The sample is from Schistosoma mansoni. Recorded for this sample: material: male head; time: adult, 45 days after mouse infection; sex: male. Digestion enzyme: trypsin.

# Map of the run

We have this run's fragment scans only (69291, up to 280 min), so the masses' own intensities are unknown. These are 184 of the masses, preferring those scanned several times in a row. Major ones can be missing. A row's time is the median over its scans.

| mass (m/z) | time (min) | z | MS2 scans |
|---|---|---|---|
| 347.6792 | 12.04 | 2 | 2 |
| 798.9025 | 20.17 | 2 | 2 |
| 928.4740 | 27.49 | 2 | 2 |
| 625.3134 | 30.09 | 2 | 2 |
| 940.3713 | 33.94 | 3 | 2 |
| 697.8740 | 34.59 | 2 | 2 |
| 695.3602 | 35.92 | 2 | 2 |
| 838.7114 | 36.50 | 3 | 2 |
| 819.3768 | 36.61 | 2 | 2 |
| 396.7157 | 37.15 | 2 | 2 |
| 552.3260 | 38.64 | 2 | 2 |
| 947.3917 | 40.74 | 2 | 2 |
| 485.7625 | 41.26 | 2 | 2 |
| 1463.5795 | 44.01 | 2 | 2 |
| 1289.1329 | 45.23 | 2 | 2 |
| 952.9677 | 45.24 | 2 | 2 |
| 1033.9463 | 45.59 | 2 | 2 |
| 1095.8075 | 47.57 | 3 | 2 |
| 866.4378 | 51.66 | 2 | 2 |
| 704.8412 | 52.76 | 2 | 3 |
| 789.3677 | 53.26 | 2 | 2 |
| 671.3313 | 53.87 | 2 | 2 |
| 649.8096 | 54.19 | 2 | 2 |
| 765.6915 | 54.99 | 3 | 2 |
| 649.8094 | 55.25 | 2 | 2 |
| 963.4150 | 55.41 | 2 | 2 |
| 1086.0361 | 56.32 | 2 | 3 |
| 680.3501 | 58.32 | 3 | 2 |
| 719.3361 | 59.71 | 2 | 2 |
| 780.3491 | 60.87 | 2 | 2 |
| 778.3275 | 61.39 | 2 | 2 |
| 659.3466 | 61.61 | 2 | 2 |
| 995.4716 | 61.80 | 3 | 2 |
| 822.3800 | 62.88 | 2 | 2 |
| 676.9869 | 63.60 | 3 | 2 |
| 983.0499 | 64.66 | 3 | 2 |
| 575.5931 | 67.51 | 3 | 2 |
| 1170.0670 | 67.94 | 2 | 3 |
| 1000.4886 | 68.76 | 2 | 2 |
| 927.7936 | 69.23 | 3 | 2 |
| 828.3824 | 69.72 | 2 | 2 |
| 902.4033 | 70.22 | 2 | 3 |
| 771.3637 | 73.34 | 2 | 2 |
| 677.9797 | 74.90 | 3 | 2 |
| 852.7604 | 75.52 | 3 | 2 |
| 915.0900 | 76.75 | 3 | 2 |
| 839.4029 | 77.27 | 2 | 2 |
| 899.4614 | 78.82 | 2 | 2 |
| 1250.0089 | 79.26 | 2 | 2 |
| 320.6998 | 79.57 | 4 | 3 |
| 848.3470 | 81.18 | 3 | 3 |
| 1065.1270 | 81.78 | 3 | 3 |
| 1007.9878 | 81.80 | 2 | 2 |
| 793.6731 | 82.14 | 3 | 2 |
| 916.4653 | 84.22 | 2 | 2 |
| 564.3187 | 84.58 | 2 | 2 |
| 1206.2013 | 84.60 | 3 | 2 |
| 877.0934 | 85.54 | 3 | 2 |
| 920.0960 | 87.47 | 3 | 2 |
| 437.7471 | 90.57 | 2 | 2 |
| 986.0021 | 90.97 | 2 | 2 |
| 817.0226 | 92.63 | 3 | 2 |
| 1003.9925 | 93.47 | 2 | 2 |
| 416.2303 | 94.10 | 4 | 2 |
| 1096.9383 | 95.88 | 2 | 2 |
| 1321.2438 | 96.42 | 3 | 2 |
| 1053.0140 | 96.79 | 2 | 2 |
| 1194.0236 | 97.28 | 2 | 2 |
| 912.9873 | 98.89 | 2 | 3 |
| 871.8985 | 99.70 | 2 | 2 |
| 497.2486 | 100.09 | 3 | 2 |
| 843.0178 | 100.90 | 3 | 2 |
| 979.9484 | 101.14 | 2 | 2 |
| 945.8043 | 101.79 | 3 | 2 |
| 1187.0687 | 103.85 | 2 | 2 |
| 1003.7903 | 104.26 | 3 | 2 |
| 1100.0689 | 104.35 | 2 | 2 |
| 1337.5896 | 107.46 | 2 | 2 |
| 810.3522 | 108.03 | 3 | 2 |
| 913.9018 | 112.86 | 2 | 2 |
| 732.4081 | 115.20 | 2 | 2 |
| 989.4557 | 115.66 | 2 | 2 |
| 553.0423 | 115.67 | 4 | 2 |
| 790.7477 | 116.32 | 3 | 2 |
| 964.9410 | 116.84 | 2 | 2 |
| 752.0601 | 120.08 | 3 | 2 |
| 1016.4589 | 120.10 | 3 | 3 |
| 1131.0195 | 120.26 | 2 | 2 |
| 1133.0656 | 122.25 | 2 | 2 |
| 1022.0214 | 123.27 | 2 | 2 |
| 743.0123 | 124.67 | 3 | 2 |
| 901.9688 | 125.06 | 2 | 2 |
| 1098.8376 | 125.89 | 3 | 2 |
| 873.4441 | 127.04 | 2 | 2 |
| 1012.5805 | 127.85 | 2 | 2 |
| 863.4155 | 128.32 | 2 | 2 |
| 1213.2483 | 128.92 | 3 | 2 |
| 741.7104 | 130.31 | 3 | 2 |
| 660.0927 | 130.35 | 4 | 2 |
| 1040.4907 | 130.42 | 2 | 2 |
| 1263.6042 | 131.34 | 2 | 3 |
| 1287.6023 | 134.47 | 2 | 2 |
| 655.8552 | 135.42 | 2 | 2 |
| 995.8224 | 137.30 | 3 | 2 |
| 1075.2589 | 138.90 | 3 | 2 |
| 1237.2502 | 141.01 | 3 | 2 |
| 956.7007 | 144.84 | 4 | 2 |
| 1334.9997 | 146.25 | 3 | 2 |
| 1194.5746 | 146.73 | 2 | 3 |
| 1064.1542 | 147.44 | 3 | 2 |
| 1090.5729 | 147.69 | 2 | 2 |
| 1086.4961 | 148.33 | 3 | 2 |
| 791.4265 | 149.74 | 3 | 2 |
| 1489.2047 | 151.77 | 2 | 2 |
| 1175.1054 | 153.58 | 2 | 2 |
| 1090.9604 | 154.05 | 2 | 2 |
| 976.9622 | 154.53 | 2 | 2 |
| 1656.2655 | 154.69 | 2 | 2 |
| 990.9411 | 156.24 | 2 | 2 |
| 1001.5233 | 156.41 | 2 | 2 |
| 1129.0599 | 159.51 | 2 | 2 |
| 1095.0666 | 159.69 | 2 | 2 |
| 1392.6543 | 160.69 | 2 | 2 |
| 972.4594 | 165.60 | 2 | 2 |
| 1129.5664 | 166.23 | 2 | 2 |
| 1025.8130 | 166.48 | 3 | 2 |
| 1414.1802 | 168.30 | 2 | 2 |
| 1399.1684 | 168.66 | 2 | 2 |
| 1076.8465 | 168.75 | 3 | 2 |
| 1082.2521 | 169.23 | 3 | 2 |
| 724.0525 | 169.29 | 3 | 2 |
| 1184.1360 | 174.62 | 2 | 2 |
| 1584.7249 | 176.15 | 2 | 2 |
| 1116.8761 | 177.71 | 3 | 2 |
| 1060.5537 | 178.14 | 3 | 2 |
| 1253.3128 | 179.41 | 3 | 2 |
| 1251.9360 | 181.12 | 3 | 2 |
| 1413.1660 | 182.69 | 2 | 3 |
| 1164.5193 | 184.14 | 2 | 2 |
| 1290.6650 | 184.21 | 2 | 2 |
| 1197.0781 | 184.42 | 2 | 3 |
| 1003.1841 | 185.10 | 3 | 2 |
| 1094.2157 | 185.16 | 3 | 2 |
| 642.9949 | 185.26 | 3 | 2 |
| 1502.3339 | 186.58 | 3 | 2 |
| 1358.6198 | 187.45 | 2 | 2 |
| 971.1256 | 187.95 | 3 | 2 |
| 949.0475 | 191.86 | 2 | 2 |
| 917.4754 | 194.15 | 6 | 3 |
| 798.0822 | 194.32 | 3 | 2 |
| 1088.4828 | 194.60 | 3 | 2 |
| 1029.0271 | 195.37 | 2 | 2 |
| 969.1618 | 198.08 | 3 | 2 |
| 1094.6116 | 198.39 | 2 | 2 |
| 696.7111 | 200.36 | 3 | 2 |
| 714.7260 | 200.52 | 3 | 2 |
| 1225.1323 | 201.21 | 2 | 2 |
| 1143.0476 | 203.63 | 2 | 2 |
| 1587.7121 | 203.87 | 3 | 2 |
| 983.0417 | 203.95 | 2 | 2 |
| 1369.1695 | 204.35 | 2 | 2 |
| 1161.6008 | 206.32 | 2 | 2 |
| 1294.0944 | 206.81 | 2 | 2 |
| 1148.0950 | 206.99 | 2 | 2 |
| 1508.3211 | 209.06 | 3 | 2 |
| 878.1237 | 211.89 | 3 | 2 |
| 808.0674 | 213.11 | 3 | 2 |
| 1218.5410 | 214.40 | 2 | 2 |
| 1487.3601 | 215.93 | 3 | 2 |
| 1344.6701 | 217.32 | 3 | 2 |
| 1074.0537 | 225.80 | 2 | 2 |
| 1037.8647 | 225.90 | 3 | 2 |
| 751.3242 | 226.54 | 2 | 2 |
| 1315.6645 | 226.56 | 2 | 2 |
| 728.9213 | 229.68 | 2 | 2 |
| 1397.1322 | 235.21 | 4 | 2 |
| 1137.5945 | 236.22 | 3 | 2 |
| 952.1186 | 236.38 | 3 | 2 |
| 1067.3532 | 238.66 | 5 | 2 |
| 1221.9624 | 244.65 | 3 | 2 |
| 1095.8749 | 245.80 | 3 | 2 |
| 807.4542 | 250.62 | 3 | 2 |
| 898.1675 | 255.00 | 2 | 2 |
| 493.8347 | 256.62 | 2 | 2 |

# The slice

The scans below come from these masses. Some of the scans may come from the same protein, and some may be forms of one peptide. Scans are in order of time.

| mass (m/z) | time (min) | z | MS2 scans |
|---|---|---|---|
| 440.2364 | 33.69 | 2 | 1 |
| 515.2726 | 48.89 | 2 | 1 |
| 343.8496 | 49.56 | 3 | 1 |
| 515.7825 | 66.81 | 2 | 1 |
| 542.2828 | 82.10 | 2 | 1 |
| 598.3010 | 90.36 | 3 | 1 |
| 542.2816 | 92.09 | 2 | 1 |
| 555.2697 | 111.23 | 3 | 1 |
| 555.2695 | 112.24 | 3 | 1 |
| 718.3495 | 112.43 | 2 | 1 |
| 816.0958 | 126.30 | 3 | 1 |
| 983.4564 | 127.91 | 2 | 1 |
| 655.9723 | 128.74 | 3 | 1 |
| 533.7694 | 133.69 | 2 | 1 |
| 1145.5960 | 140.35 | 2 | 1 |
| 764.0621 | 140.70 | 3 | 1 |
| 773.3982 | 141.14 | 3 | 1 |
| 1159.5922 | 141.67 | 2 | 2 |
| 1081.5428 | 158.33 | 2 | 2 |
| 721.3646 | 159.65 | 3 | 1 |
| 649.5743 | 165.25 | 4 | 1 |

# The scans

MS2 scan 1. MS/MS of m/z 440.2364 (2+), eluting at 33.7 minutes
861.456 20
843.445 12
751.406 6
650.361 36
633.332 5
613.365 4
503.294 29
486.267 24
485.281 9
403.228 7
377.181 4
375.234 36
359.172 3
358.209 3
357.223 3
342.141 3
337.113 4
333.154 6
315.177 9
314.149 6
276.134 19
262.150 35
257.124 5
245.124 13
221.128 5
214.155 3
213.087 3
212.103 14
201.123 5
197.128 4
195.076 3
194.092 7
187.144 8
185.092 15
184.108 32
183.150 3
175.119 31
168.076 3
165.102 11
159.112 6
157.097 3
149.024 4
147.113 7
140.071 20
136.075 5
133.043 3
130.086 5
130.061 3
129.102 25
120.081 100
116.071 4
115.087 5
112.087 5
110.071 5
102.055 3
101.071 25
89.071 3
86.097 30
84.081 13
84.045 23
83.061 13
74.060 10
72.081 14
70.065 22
Suggested sequence: QTFQISR - confident
Source protein: Voltage-dependent anion-selective channel protein 1 (G4VN15)
Peaks accounted for: 74.060 -> imm T, 84.045 -> imm Q-NH3, 86.097 -> imm L/I, 101.071 -> a1, 112.087 -> imm R-NH3, 120.081 -> imm F, 175.119 -> y1, 201.123 -> internal IS, 212.103 -> b2-H2O, 213.087 -> b2-NH3, 245.124 -> y2-NH3, 262.150 -> y2, 276.134 -> internal FQ, 357.223 -> y3-H2O, 358.209 -> y3-NH3, 359.172 -> b3-H2O, 375.234 -> y3, 377.181 -> b3, 485.281 -> y4-H2O, 486.267 -> y4-NH3, 503.294 -> y4, 633.332 -> y5-NH3, 650.361 -> y5, 751.406 -> y6

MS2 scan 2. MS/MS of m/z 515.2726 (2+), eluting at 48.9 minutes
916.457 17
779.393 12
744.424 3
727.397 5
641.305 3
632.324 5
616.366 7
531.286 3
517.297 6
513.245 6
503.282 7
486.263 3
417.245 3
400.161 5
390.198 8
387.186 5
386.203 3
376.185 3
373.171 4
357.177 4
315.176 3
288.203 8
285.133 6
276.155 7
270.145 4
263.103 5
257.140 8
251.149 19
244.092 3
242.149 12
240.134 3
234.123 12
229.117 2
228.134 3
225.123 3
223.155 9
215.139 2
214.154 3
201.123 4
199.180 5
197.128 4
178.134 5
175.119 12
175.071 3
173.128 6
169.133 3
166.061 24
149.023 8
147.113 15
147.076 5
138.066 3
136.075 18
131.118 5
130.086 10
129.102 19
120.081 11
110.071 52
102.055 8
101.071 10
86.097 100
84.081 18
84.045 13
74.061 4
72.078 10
Suggested sequence: IHFDLQEK - confident
Source protein: Voltage-dependent anion-selective channel protein 1 (G4VN15)
Peaks accounted for: 84.045 -> imm E-H2O, 84.081 -> imm K-NH3, 86.097 -> imm L/I, 101.071 -> imm Q, 102.055 -> imm E, 110.071 -> imm H, 120.081 -> imm F, 129.102 -> y1-H2O, 130.086 -> y1-NH3, 147.113 -> y1, 201.123 -> internal DL-CO, 214.154 -> internal LQ-CO, 223.155 -> a2, 229.117 -> internal DL, 242.149 -> internal LQ, 251.149 -> b2, 257.140 -> internal HF-CO, 263.103 -> internal FD, 276.155 -> y2, 285.133 -> internal HF, 357.177 -> internal DLQ, 376.185 -> internal FDL, 386.203 -> y3-H2O, 387.186 -> y3-NH3, 390.198 -> y6²⁺, 400.161 -> internal HFD, 513.245 -> b4, 517.297 -> y4, 632.324 -> y5, 779.393 -> y6, 916.457 -> y7

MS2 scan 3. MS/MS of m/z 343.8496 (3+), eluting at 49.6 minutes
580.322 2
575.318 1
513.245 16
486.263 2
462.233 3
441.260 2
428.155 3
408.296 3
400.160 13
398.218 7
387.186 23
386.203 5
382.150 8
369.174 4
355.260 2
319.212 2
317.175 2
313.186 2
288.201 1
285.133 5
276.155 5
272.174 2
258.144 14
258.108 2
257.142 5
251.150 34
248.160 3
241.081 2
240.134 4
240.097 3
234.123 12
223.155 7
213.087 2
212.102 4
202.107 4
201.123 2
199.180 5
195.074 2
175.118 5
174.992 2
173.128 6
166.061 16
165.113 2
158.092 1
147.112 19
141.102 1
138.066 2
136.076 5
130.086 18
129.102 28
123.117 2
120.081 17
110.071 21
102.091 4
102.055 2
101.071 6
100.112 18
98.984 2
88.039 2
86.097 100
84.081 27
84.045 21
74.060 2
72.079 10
Same neutral mass as scan 2, at another charge. Shared peaks include scan 2's b2, b4, y1 and y2.
Suggested sequence: IHFDLQEK - confident
Source protein: Voltage-dependent anion-selective channel protein 1 (G4VN15)
Peaks accounted for: 74.060 -> y1²⁺, 84.045 -> imm E-H2O, 84.081 -> imm K-NH3, 86.097 -> imm L/I, 88.039 -> imm D, 101.071 -> imm Q, 102.055 -> imm E, 110.071 -> imm H, 120.081 -> imm F, 129.102 -> y1-H2O, 130.086 -> y1-NH3, 147.112 -> y1, 223.155 -> a2, 240.097 -> internal QE-H2O, 251.150 -> b2, 258.108 -> internal QE, 258.144 -> y2-H2O, 276.155 -> y2, 285.133 -> internal HF, 386.203 -> y3-H2O, 387.186 -> y3-NH3, 398.218 -> b3, 400.160 -> internal HFD, 513.245 -> b4

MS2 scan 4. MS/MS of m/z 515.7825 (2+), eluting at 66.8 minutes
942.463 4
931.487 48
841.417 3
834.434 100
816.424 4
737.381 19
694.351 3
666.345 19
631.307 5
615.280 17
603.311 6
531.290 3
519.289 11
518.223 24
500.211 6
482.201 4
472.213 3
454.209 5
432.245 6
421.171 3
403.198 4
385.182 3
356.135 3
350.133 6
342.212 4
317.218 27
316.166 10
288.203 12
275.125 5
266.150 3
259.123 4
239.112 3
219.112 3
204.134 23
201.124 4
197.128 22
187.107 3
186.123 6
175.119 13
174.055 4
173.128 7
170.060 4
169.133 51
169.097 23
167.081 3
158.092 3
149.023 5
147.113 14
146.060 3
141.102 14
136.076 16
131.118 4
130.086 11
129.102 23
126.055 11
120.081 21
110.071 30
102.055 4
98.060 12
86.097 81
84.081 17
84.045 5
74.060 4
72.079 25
Suggested sequence: VPPAFSDLGK - confident
Source protein: Voltage-dependent anion-selective channel protein 1 (G4VN15)
Peaks accounted for: 72.079 -> imm V, 84.081 -> imm K-NH3, 86.097 -> imm L/I, 120.081 -> imm F, 129.102 -> y1-H2O, 130.086 -> y1-NH3, 141.102 -> internal PA-CO, 147.113 -> y1, 169.097 -> internal PA, 169.133 -> a2, 186.123 -> y2-H2O, 187.107 -> y2-NH3, 197.128 -> b2, 204.134 -> y2, 219.112 -> internal AF, 266.150 -> internal PPA, 316.166 -> internal PAF, 317.218 -> y3, 350.133 -> internal FSD, 403.198 -> internal PAFS, 421.171 -> internal AFSD, 432.245 -> y4, 518.223 -> internal PAFSD, 615.280 -> internal PPAFSD, 631.307 -> internal PAFSDL, 666.345 -> y6, 737.381 -> y7, 816.424 -> y8-H2O, 834.434 -> y8, 931.487 -> y9

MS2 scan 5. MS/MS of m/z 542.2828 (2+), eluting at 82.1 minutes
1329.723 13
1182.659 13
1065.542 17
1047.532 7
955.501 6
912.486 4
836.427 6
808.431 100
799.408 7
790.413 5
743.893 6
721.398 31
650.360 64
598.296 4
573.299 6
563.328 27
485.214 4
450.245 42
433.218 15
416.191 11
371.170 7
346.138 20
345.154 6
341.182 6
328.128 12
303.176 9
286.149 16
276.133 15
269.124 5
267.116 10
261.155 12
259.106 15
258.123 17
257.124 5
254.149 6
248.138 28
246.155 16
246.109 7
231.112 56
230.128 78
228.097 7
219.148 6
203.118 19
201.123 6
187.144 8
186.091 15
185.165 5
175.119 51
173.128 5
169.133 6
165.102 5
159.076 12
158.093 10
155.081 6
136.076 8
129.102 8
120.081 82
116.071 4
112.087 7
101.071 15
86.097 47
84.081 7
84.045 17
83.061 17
Suggested sequence: QFSASIFQR - confident
Source protein: Voltage-dependent anion-selective channel protein 1 (G4VN15)
Peaks accounted for: 84.045 -> imm Q-NH3, 86.097 -> imm L/I, 101.071 -> a1, 112.087 -> imm R-NH3, 120.081 -> imm F, 158.093 -> y1-NH3, 159.076 -> internal SA, 173.128 -> internal SI-CO, 175.119 -> y1, 201.123 -> internal SI, 228.097 -> internal SAS-H2O, 246.109 -> internal SAS, 248.138 -> a2, 258.123 -> b2-H2O, 259.106 -> b2-NH3, 276.133 -> b2, 286.149 -> y2-NH3, 303.176 -> y2, 345.154 -> b3-H2O, 346.138 -> b3-NH3, 416.191 -> b4-H2O, 433.218 -> y3-NH3, 450.245 -> y3, 563.328 -> y4, 650.360 -> y5, 721.398 -> y6, 790.413 -> y7-H2O, 808.431 -> y7, 955.501 -> y8

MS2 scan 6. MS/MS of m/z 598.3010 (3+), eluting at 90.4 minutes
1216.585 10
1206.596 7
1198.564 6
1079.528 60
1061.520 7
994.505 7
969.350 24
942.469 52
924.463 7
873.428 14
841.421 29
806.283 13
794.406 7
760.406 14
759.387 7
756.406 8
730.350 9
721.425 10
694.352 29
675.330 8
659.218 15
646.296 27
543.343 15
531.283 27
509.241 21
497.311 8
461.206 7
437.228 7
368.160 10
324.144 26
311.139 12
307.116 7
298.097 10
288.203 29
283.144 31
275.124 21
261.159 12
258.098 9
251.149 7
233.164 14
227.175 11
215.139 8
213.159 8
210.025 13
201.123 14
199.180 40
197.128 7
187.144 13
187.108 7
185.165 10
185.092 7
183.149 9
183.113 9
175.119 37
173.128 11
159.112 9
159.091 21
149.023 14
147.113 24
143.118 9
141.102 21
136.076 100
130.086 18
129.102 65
Suggested sequence: KFYFGLYNIHC(cam)TTK with an M+1 precursor - fairly confident
Source protein: Voltage-dependent anion-selective channel protein 1 (G4VN15)
Peaks accounted for: 129.102 -> y1-H2O, 130.086 -> y1-NH3, 136.076 -> imm Y, 147.113 -> y1, 368.160 -> internal YFG, 509.241 -> y4, 646.296 -> y5, 756.406 -> b6, 759.387 -> y6, 873.428 -> y7, 1206.596 -> y10

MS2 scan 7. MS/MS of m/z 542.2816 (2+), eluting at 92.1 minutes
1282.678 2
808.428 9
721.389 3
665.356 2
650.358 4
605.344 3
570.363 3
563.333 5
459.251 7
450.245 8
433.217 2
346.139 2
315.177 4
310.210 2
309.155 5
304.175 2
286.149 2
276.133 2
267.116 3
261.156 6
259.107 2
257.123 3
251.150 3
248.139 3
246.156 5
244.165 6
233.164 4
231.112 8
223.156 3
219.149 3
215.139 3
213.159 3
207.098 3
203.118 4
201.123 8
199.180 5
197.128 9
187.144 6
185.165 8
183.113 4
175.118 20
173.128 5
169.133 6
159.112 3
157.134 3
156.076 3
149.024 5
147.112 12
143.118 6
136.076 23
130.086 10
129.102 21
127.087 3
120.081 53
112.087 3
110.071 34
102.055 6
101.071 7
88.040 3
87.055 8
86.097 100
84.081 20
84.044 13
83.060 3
The same precursor as scan 5, but 10 min later. Shared peaks include scan 5's b2, y1, y3, y4, y5 and y7.
Suggested sequence: QFSASIFQR - confident
Source protein: Voltage-dependent anion-selective channel protein 1 (G4VN15)
Peaks accounted for: 84.044 -> imm Q-NH3, 86.097 -> imm L/I, 101.071 -> a1, 112.087 -> imm R-NH3, 120.081 -> imm F, 173.128 -> internal SI-CO, 175.118 -> y1, 183.113 -> internal SI-H2O, 201.123 -> internal SI, 233.164 -> internal IF-CO, 248.139 -> a2, 259.107 -> b2-NH3, 261.156 -> internal IF, 276.133 -> b2, 286.149 -> y2-NH3, 346.139 -> b3-NH3, 433.217 -> y3-NH3, 450.245 -> y3, 563.333 -> y4, 650.358 -> y5, 808.428 -> y7

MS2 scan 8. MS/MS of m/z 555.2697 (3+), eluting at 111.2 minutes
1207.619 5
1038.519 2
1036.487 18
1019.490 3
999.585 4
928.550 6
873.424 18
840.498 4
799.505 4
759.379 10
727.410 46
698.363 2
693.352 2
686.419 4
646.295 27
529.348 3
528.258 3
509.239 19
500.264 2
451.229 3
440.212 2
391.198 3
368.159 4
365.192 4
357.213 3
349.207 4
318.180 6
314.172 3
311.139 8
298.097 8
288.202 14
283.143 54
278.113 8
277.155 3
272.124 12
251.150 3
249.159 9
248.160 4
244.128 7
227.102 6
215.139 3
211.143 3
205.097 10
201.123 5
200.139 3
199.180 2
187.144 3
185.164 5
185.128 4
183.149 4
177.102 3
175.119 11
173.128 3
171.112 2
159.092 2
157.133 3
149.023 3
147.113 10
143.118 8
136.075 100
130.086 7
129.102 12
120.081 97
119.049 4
Suggested sequence: FYFGLYNIHC(cam)TTK - confident
Source protein: Voltage-dependent anion-selective channel protein 1 (G4VN15)
Peaks accounted for: 120.081 -> imm F, 129.102 -> y1-H2O, 130.086 -> y1-NH3, 136.075 -> imm Y, 143.118 -> internal GL-CO, 147.113 -> y1, 171.112 -> internal GL, 177.102 -> internal FG-CO, 205.097 -> internal FG, 248.160 -> y2, 249.159 -> internal LY-CO, 251.150 -> internal IH, 277.155 -> internal LY, 278.113 -> internal YN, 283.143 -> a2, 298.097 -> internal HC(cam), 311.139 -> b2, 318.180 -> internal FGL, 349.207 -> y3, 365.192 -> internal NIH, 368.159 -> internal YFG, 391.198 -> internal LYN, 509.239 -> y4, 528.258 -> internal YNIH, 646.295 -> y5, 759.379 -> y6, 873.424 -> y7, 1036.487 -> y8

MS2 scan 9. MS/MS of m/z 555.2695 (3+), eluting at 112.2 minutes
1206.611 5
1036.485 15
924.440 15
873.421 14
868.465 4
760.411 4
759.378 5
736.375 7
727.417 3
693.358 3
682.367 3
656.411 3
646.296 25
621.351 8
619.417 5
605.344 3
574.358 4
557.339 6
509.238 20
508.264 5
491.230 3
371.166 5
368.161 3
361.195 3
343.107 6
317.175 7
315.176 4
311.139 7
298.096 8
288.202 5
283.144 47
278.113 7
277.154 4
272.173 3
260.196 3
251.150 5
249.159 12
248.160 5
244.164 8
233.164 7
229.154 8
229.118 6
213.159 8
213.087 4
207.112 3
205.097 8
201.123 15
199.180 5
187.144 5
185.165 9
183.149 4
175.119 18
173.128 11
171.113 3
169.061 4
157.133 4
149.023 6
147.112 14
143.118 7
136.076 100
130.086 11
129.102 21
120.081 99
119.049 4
The same precursor as scan 8. Recurring here: that scan's b2, y1, y2, y4, y5, y6, y7 and y8.
Suggested sequence: FYFGLYNIHC(cam)TTK - confident
Source protein: Voltage-dependent anion-selective channel protein 1 (G4VN15)
Peaks accounted for: 120.081 -> imm F, 129.102 -> y1-H2O, 130.086 -> y1-NH3, 136.076 -> imm Y, 143.118 -> internal GL-CO, 147.112 -> y1, 171.113 -> internal GL, 205.097 -> internal FG, 248.160 -> y2, 249.159 -> internal LY-CO, 251.150 -> internal IH, 277.154 -> internal LY, 278.113 -> internal YN, 283.144 -> a2, 298.096 -> internal HC(cam), 311.139 -> b2, 368.161 -> internal YFG, 491.230 -> y4-H2O, 509.238 -> y4, 646.296 -> y5, 759.378 -> y6, 873.421 -> y7, 1036.485 -> y8

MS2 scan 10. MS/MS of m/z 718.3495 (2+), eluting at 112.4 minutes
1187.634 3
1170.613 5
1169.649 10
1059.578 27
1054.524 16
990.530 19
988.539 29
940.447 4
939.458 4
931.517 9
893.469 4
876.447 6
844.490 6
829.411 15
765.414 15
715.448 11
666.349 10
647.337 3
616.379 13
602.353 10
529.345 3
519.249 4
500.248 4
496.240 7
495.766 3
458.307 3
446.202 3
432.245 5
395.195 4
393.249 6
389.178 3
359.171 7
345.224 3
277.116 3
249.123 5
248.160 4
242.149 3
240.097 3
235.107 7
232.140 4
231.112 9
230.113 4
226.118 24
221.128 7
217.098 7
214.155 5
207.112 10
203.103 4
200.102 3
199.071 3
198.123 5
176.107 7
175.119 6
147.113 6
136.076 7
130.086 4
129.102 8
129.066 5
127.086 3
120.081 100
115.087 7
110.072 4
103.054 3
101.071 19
Suggested sequence: FSFPQYGLTM(ox)TK - confident
Source protein: Voltage-dependent anion-selective channel protein 1 (G4VN15)
Peaks accounted for: 101.071 -> imm Q, 120.081 -> imm F, 129.102 -> y1-H2O, 130.086 -> y1-NH3, 136.076 -> imm Y, 147.113 -> y1, 207.112 -> a2, 217.098 -> b2-H2O, 235.107 -> b2, 248.160 -> y2, 395.195 -> y3, 432.245 -> y4-CH4SO, 446.202 -> internal PQYG, 496.240 -> y4, 519.249 -> y9-NH3²⁺, 602.353 -> y6-CH4SO, 666.349 -> y6, 765.414 -> y7-CH4SO, 829.411 -> y7, 893.469 -> y8-CH4SO, 939.458 -> y8-H2O, 940.447 -> b8, 990.530 -> y9-CH4SO, 1054.524 -> y9

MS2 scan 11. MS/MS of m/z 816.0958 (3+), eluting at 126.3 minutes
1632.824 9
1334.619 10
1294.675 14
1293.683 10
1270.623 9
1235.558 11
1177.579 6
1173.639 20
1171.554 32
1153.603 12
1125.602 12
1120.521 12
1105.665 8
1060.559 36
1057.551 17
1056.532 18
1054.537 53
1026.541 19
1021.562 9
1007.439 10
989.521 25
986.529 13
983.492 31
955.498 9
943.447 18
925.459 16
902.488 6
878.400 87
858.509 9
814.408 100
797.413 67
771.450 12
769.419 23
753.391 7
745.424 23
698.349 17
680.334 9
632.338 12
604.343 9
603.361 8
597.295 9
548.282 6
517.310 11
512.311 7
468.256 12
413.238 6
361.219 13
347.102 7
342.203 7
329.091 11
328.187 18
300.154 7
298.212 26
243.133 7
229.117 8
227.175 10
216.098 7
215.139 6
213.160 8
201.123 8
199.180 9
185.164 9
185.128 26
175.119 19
Suggested sequence: RVPDETVWAVGSQYILDNQKK - confident
Source protein: Voltage-dependent anion-selective channel protein 1 (G4VN15)
Peaks accounted for: 342.203 -> internal ILD, 468.256 -> b4, 517.310 -> y4, 597.295 -> b5, 632.338 -> y5, 680.334 -> b6-H2O, 698.349 -> b6, 745.424 -> y6, 769.419 -> a7, 797.413 -> b7, 858.509 -> y7, 955.498 -> a8, 983.492 -> b8, 1021.562 -> y8, 1026.541 -> a9, 1054.537 -> b9, 1125.602 -> a10, 1153.603 -> b10, 1293.683 -> y11, 1294.675 -> y11 M+1, 1632.824 -> y14-NH3

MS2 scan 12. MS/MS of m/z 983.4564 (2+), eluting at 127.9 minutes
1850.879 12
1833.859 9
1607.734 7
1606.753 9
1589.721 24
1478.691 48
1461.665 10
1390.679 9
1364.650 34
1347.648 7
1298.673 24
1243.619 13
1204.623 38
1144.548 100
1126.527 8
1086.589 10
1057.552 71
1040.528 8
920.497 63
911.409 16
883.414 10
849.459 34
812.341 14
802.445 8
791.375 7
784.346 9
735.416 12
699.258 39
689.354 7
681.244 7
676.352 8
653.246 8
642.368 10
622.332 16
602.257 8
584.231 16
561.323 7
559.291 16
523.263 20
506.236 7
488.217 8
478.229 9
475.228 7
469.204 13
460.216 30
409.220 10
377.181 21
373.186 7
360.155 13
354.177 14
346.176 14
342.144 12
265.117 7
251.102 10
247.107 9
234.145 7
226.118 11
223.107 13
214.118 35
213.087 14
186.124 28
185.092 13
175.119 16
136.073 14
Suggested sequence: DPFQNC(cam)FHANLVNSFR - confident
Source protein: Voltage-dependent anion-selective channel protein 1 (G4VN15)
Peaks accounted for: 175.119 -> y1, 185.092 -> a2, 213.087 -> b2, 342.144 -> b3-H2O, 360.155 -> b3, 373.186 -> internal PFQ, 409.220 -> y3, 460.216 -> a4, 488.217 -> b4, 506.236 -> y4-NH3, 523.263 -> y4, 602.257 -> b5, 622.332 -> y5, 735.416 -> y6, 849.459 -> y7, 920.497 -> y8, 1040.528 -> y9-NH3, 1057.552 -> y9, 1204.623 -> y10, 1364.650 -> y11, 1461.665 -> y12-NH3, 1478.691 -> y12, 1589.721 -> y13-NH3, 1606.753 -> y13, 1833.859 -> y15-NH3, 1850.879 -> y15
Another precursor seems to contribute: NVYTVFVPQQDDDIVSK, 2+, precursor 983.99. Ions: 214.118 -> b2, 234.145 -> y2, 377.181 -> b3, 478.229 -> b4, 561.323 -> y5, 676.352 -> y6, 791.375 -> y7, 1144.548 -> y10, 1243.619 -> y11, 1390.679 -> y12

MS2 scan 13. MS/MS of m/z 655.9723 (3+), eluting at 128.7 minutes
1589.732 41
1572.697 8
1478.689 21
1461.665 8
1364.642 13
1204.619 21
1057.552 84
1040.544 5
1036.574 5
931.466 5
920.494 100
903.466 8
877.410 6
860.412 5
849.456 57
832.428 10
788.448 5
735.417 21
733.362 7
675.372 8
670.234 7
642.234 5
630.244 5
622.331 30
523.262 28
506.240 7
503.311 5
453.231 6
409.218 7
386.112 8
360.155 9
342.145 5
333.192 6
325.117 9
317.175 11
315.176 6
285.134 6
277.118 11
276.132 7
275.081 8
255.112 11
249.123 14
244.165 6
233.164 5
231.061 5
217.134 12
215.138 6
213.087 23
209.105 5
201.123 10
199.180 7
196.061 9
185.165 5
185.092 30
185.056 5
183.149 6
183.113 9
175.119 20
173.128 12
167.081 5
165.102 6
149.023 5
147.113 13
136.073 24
The same neutral mass as scan 12, in a different charge state. The peaks in common include that scan's y5, y6, y7, y8, y9, y10, y11 and y12.
Suggested sequence: DPFQNC(cam)FHANLVNSFR - confident
Source protein: Voltage-dependent anion-selective channel protein 1 (G4VN15)
Peaks accounted for: 175.119 -> y1, 185.092 -> a2, 209.105 -> internal HA, 213.087 -> b2, 275.081 -> internal NC(cam), 276.132 -> internal FQ, 285.134 -> internal FH, 342.145 -> b3-H2O, 360.155 -> b3, 409.218 -> y3, 506.240 -> y4-NH3, 523.262 -> y4, 622.331 -> y5, 735.417 -> y6, 832.428 -> y7-NH3, 849.456 -> y7, 877.410 -> y14²⁺, 903.466 -> y8-NH3, 920.494 -> y8, 1057.552 -> y9, 1204.619 -> y10, 1364.642 -> y11, 1461.665 -> y12-NH3, 1478.689 -> y12, 1589.732 -> y13-NH3

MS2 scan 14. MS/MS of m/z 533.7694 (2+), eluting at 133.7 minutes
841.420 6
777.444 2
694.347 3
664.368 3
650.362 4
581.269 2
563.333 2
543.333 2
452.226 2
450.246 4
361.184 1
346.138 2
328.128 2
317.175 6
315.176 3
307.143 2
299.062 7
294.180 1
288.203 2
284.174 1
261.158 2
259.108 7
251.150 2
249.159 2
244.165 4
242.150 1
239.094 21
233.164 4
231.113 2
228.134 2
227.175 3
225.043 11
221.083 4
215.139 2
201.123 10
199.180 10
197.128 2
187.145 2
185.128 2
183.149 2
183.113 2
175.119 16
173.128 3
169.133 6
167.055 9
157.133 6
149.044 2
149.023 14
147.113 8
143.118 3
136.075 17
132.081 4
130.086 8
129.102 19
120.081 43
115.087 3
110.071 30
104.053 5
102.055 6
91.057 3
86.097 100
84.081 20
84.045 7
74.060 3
Against scan 7, this peptide measures about 17.02 Da lighter. Shared peaks include scan 7's y1, y3, y4 and y5. Shifted by that mass: scan 7's b2 to 259.108.
Suggested sequence: (pyro)-QFSASIFQR - confident
Source protein: Voltage-dependent anion-selective channel protein 1 (G4VN15)
Peaks accounted for: 84.045 -> a1, 86.097 -> imm L/I, 120.081 -> imm F, 173.128 -> internal SI-CO, 175.119 -> y1, 183.113 -> internal SI-H2O, 201.123 -> internal SI, 231.113 -> a2, 233.164 -> internal IF-CO, 259.108 -> b2, 261.158 -> internal IF, 317.175 -> y5-NH3²⁺, 328.128 -> b3-H2O, 346.138 -> b3, 450.246 -> y3, 563.333 -> y4, 650.362 -> y5

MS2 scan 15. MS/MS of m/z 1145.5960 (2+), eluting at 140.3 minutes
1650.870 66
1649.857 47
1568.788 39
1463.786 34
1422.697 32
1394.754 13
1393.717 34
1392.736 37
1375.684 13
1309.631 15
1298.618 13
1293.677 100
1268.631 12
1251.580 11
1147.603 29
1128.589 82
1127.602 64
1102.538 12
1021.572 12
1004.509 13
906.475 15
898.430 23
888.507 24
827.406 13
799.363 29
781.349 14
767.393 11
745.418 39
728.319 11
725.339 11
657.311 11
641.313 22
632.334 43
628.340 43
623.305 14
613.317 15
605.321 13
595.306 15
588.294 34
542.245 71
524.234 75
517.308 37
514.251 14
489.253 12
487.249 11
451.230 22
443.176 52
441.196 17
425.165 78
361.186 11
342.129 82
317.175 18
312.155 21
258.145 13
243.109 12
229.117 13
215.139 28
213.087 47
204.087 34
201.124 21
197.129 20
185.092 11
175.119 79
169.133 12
Against scan 11, the neutral mass is about 156.09 Da lighter. Recurring here: that scan's y4, y5, y6, y8 and y11. Moved by the same mass: that scan's b5 to 441.196 (b4 here), b7 to 641.313 (b6 here), b9 to 898.430 (b8 here).
Suggested sequence: VPDETVWAVGSQYILDNQKK - fairly confident
Source protein: Voltage-dependent anion-selective channel protein 1 (G4VN15)
Peaks accounted for: 169.133 -> a2, 197.129 -> b2, 312.155 -> b3, 342.129 -> internal PDE, 441.196 -> b4, 443.176 -> internal PDET, 514.251 -> a5, 517.308 -> y4, 524.234 -> b5-H2O, 542.245 -> b5, 613.317 -> a6, 623.305 -> b6-H2O, 632.334 -> y5, 641.313 -> b6, 728.319 -> internal PDETVW, 745.418 -> y6, 898.430 -> b8, 1021.572 -> y8, 1293.677 -> y11, 1392.736 -> y12, 1463.786 -> y13, 1649.857 -> y14, 1650.870 -> y14 M+1

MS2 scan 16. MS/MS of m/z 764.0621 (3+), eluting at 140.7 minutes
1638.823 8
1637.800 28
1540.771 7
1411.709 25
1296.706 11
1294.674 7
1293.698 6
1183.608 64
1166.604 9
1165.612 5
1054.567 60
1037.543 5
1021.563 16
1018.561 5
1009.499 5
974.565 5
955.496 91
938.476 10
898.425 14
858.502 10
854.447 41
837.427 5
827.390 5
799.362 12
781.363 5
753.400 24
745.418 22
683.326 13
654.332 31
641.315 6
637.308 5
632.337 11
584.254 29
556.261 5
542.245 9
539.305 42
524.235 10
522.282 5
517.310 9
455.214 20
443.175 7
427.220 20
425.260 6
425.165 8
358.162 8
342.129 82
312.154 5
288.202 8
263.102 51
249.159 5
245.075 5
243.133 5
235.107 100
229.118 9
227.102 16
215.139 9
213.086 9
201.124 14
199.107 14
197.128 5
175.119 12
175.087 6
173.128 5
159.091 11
Same neutral mass as scan 15, in a different charge state and at about the same time. Shared peaks include that scan's b5, b6, b8, y4, y5, y6, y8 and y11.
Suggested sequence: VPDETVWAVGSQYILDNQKK - fairly confident
Source protein: Voltage-dependent anion-selective channel protein 1 (G4VN15)
Peaks accounted for: 159.091 -> imm W, 197.128 -> b2, 312.154 -> b3, 517.310 -> y4, 524.235 -> b5-H2O, 542.245 -> b5, 632.337 -> y5, 641.315 -> b6, 745.418 -> y6, 827.390 -> b7, 858.502 -> y7, 898.425 -> b8, 1021.563 -> y8, 1293.698 -> y11

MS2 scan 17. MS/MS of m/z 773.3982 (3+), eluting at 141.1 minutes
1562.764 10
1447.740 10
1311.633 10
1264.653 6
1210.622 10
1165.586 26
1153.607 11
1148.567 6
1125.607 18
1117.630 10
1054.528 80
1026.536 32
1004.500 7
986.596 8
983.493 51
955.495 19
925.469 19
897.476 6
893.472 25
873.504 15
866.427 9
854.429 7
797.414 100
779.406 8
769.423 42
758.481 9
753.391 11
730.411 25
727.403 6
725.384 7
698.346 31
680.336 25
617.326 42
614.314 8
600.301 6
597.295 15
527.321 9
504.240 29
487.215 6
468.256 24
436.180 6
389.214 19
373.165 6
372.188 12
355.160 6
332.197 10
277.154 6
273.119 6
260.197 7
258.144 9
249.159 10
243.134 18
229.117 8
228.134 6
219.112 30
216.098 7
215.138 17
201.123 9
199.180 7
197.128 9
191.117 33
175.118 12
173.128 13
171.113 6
Relative to scan 11, this peptide measures about 128.09 Da lighter. Shared peaks include that scan's b4, b5, b6, b7, b8, b9 and b10. Moved by the same mass: that scan's y4 to 389.214 (y3 here), y5 to 504.240 (y4 here), y6 to 617.326 (y5 here), y7 to 730.411 (y6 here), y8 to 893.472 (y7 here).
Suggested sequence: RVPDETVWAVGSQYILDNQK - confident
Source protein: Voltage-dependent anion-selective channel protein 1 (G4VN15)
Peaks accounted for: 171.113 -> internal AV, 173.128 -> internal TV-CO, 197.128 -> internal VP, 201.123 -> internal TV, 216.098 -> internal SQ, 228.134 -> internal AVG, 229.117 -> internal LD, 249.159 -> internal YI-CO, 258.144 -> y2-NH3, 273.119 -> internal GSQ, 277.154 -> internal YI, 372.188 -> y3-NH3, 389.214 -> y3, 436.180 -> internal GSQY, 468.256 -> b4, 487.215 -> y4-NH3, 504.240 -> y4, 597.295 -> b5, 600.301 -> y5-NH3, 617.326 -> y5, 680.336 -> b6-H2O, 698.346 -> b6, 730.411 -> y6, 769.423 -> a7, 779.406 -> b7-H2O, 797.414 -> b7, 893.472 -> y7, 955.495 -> a8, 983.493 -> b8, 1004.500 -> y8-NH3, 1026.536 -> a9, 1054.528 -> b9, 1125.607 -> a10, 1148.567 -> y10-NH3, 1153.607 -> b10, 1165.586 -> y10, 1210.622 -> b11, 1264.653 -> y11

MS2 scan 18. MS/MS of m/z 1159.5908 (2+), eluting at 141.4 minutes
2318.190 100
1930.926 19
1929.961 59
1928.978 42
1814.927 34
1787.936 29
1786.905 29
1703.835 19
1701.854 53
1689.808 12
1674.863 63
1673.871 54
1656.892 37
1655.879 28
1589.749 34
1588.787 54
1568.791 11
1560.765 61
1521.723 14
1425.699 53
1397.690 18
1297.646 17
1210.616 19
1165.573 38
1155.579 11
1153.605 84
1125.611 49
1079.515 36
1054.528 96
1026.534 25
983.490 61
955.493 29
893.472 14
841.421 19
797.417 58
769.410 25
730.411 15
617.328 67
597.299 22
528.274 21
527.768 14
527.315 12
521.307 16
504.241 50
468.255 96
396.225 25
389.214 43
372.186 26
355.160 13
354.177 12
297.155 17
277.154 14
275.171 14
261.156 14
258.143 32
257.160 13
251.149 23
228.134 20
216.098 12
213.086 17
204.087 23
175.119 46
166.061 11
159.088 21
The same neutral mass as scan 17, at another charge and at about the same time. Recurring here: scan 17's b10, b11, y3, y4, y5, y6, y7 and y10.
Suggested sequence: RVPDETVWAVGSQYILDNQK - confident
Source protein: Voltage-dependent anion-selective channel protein 1 (G4VN15)
Peaks accounted for: 213.086 -> internal PD, 216.098 -> internal SQ, 228.134 -> internal AVG, 257.160 -> y2-H2O, 258.143 -> y2-NH3, 275.171 -> y2, 277.154 -> internal YI, 372.186 -> y3-NH3, 389.214 -> y3, 468.255 -> b4, 504.241 -> y4, 597.299 -> b5, 617.328 -> y5, 730.411 -> y6, 797.417 -> b7, 893.472 -> y7, 955.493 -> a8, 983.490 -> b8, 1026.534 -> a9, 1054.528 -> b9, 1153.605 -> b10, 1165.573 -> y10, 1210.616 -> b11, 1297.646 -> b12, 1425.699 -> b13, 1588.787 -> b14, 1673.871 -> a15, 1674.863 -> a15 M+1, 1701.854 -> b15, 1814.927 -> b16, 1929.961 -> b17

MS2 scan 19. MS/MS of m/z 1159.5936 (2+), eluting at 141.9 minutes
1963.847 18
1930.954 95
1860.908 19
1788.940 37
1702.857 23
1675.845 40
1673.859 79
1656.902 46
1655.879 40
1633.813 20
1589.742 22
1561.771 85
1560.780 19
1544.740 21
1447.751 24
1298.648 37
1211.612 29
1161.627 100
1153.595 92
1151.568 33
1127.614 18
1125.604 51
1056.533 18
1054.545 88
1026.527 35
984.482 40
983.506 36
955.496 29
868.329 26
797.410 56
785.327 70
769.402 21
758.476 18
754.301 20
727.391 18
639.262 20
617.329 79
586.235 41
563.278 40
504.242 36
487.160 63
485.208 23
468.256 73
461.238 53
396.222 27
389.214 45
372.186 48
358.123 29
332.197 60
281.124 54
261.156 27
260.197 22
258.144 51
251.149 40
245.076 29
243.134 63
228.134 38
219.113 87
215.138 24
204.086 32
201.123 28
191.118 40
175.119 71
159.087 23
The same neutral mass as scan 17, at another charge. The peaks in common include scan 17's b4, b7, b8, b9, b10, y3, y4 and y5.
Suggested sequence: RVPDETVWAVGSQYILDNQK - fairly confident
Source protein: Voltage-dependent anion-selective channel protein 1 (G4VN15)
Peaks accounted for: 228.134 -> internal AVG, 258.144 -> y2-NH3, 372.186 -> y3-NH3, 389.214 -> y3, 468.256 -> b4, 504.242 -> y4, 617.329 -> y5, 797.410 -> b7, 955.496 -> a8, 983.506 -> b8, 1054.545 -> b9, 1125.604 -> a10, 1153.595 -> b10

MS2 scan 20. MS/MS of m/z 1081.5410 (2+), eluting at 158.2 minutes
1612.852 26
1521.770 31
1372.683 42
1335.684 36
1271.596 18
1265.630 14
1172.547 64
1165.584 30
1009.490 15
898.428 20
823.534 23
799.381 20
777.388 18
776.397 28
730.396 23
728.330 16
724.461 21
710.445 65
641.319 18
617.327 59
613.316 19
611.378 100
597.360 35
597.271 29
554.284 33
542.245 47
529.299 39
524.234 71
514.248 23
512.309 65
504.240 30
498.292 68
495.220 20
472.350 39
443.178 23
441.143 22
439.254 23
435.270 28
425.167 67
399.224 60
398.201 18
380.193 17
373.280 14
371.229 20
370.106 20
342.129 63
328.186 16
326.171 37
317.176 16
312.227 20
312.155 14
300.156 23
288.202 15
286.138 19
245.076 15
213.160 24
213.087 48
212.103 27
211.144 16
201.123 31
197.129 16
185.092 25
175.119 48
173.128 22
Compared with scan 16, the neutral mass is about 128.10 Da lighter. Shared peaks include scan 16's b2, b3, b5, b6 and b8. Shifted by that mass: that scan's y5 to 504.240 (y4 here), y6 to 617.327 (y5 here), y11 to 1165.584 (y10 here).
Suggested sequence: VPDETVWAVGSQYILDNQK - confident
Source protein: Voltage-dependent anion-selective channel protein 1 (G4VN15)
Peaks accounted for: 197.129 -> b2, 312.155 -> b3, 504.240 -> y4, 514.248 -> a5, 524.234 -> b5-H2O, 542.245 -> b5, 613.316 -> a6, 617.327 -> y5, 641.319 -> b6, 898.428 -> b8, 1165.584 -> y10, 1335.684 -> y12, 1521.770 -> y13

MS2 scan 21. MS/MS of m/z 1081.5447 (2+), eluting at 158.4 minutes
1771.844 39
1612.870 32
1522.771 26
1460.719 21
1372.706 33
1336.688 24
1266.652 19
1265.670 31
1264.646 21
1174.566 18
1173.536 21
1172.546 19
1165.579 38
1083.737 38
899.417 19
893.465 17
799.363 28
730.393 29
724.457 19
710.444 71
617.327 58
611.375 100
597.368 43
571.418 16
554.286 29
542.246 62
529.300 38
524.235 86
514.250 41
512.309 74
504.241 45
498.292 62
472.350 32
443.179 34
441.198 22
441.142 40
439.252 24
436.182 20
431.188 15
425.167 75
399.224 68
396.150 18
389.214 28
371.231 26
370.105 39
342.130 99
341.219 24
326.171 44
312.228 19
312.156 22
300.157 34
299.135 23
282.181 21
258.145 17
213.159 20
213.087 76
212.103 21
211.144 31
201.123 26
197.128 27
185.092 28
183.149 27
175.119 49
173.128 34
Same precursor as scan 20 and at about the same time. Shared peaks include scan 20's b2, b3, b5, y4, y5 and y10.
Suggested sequence: VPDETVWAVGSQYILDNQK - confident
Source protein: Voltage-dependent anion-selective channel protein 1 (G4VN15)
Peaks accounted for: 197.128 -> b2, 258.145 -> y2-NH3, 312.156 -> b3, 389.214 -> y3, 441.198 -> b4, 504.241 -> y4, 514.250 -> a5, 524.235 -> b5-H2O, 542.246 -> b5, 617.327 -> y5, 893.465 -> y7, 1165.579 -> y10, 1264.646 -> y11

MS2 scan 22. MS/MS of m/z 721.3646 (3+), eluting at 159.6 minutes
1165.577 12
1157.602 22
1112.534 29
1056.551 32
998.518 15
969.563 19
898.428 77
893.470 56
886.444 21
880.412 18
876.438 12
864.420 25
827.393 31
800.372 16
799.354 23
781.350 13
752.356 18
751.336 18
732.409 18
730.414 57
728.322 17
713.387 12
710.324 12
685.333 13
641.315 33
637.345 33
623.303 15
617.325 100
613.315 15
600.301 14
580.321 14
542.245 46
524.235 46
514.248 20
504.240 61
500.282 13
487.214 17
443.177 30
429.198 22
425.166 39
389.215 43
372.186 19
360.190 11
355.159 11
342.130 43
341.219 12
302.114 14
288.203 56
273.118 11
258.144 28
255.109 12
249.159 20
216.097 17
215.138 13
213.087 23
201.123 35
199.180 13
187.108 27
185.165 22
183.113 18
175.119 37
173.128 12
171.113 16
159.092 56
The same neutral mass as scan 21, in a different charge state. Recurring here: scan 21's b5, y3, y4, y5, y7 and y10.
Suggested sequence: VPDETVWAVGSQYILDNQK - confident
Source protein: Voltage-dependent anion-selective channel protein 1 (G4VN15)
Peaks accounted for: 159.092 -> imm W, 171.113 -> internal AV, 173.128 -> internal TV-CO, 183.113 -> internal TV-H2O, 201.123 -> internal TV, 213.087 -> internal PD, 216.097 -> internal SQ, 255.109 -> internal GSQ-H2O, 258.144 -> y2-NH3, 273.118 -> internal GSQ, 342.130 -> internal PDE, 372.186 -> y3-NH3, 389.215 -> y3, 443.177 -> internal PDET, 487.214 -> y4-NH3, 504.240 -> y4, 514.248 -> a5, 524.235 -> b5-H2O, 542.245 -> b5, 600.301 -> y5-NH3, 613.315 -> a6, 617.325 -> y5, 623.303 -> b6-H2O, 641.315 -> b6, 713.387 -> y6-NH3, 728.322 -> internal PDETVW, 730.414 -> y6, 827.393 -> b7, 876.438 -> y7-NH3, 880.412 -> b8-H2O, 893.470 -> y7, 898.428 -> b8, 1165.577 -> y10

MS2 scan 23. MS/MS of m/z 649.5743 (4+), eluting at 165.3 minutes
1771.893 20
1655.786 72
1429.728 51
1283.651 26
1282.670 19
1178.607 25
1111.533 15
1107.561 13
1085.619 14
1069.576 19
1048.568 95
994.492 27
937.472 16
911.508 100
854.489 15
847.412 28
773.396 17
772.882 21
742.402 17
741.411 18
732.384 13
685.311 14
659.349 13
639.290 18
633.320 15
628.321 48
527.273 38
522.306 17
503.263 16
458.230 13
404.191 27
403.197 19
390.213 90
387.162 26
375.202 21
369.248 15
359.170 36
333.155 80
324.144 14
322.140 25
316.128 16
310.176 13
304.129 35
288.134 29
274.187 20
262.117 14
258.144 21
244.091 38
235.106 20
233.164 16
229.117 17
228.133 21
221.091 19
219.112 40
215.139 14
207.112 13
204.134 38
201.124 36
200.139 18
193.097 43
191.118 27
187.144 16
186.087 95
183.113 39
Suggested sequence: ANFAVGYTVQDFSFHGLITHWGK - confident
Source protein: Voltage-dependent anion-selective channel protein 1 (G4VN15)
Peaks accounted for: 183.113 -> internal TV-H2O, 186.087 -> b2, 187.144 -> internal IT-CO, 191.118 -> internal FA-CO, 193.097 -> internal GY-CO, 200.139 -> internal VQ-CO, 201.124 -> internal TV, 204.134 -> y2, 207.112 -> internal FS-CO, 215.139 -> internal IT, 219.112 -> internal FA, 221.091 -> internal GY, 228.133 -> internal VQ, 235.106 -> internal FS, 244.091 -> internal QD, 262.117 -> internal NF, 304.129 -> internal GYT-H2O, 316.128 -> b3-NH3, 322.140 -> internal GYT, 324.144 -> internal HW, 333.155 -> b3, 375.202 -> internal FAVG, 387.162 -> b4-NH3, 390.213 -> y3, 404.191 -> b4, 503.263 -> b5, 527.273 -> y4, 628.321 -> y5, 633.320 -> y11-NH3²⁺, 741.411 -> y6, 772.882 -> y13²⁺, 854.489 -> y7, 911.508 -> y8, 1048.568 -> y9, 1178.607 -> y10-NH3, 1282.670 -> y11, 1429.728 -> y12, 1655.786 -> y14-NH3, 1771.893 -> y15

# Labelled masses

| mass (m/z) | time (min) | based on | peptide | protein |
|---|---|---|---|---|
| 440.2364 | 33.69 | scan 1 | QTFQISR | Voltage-dependent anion-selective channel protein 1 (G4VN15) |
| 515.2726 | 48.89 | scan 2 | IHFDLQEK | Voltage-dependent anion-selective channel protein 1 (G4VN15) |
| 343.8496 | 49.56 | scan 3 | IHFDLQEK | Voltage-dependent anion-selective channel protein 1 (G4VN15) |
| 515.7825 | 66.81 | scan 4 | VPPAFSDLGK | Voltage-dependent anion-selective channel protein 1 (G4VN15) |
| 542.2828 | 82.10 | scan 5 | QFSASIFQR | Voltage-dependent anion-selective channel protein 1 (G4VN15) |
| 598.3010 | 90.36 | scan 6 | KFYFGLYNIHC(cam)TTK with an M+1 precursor | Voltage-dependent anion-selective channel protein 1 (G4VN15) |
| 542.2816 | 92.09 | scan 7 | QFSASIFQR | Voltage-dependent anion-selective channel protein 1 (G4VN15) |
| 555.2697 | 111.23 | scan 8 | FYFGLYNIHC(cam)TTK | Voltage-dependent anion-selective channel protein 1 (G4VN15) |
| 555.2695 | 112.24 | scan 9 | FYFGLYNIHC(cam)TTK | Voltage-dependent anion-selective channel protein 1 (G4VN15) |
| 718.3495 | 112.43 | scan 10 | FSFPQYGLTM(ox)TK | Voltage-dependent anion-selective channel protein 1 (G4VN15) |
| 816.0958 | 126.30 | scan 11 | RVPDETVWAVGSQYILDNQKK | Voltage-dependent anion-selective channel protein 1 (G4VN15) |
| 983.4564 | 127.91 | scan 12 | DPFQNC(cam)FHANLVNSFR | Voltage-dependent anion-selective channel protein 1 (G4VN15) |
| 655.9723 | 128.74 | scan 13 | DPFQNC(cam)FHANLVNSFR | Voltage-dependent anion-selective channel protein 1 (G4VN15) |
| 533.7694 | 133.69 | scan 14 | (pyro)-QFSASIFQR | Voltage-dependent anion-selective channel protein 1 (G4VN15) |
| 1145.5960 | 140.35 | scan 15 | VPDETVWAVGSQYILDNQKK | Voltage-dependent anion-selective channel protein 1 (G4VN15) |
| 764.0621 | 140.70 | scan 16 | VPDETVWAVGSQYILDNQKK | Voltage-dependent anion-selective channel protein 1 (G4VN15) |
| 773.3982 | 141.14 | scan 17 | RVPDETVWAVGSQYILDNQK | Voltage-dependent anion-selective channel protein 1 (G4VN15) |
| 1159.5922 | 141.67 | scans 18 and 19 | RVPDETVWAVGSQYILDNQK | Voltage-dependent anion-selective channel protein 1 (G4VN15) |
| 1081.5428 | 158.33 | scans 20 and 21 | VPDETVWAVGSQYILDNQK | Voltage-dependent anion-selective channel protein 1 (G4VN15) |
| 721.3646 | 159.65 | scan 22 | VPDETVWAVGSQYILDNQK | Voltage-dependent anion-selective channel protein 1 (G4VN15) |
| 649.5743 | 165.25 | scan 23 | ANFAVGYTVQDFSFHGLITHWGK | Voltage-dependent anion-selective channel protein 1 (G4VN15) |

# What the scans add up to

- Scans 1, 2, 3, 4, 5, 6, 7, 8, 9, 10, 11, 12, 13, 14, 15, 16, 17, 18, 19, 20, 21, 22 and 23: 13 peptides of Voltage-dependent anion-selective channel protein 1 (G4VN15). These scans cover residues 2-11, 20-33, 52-71, 95-117, 165-196 and 211-231 of its 280 residues.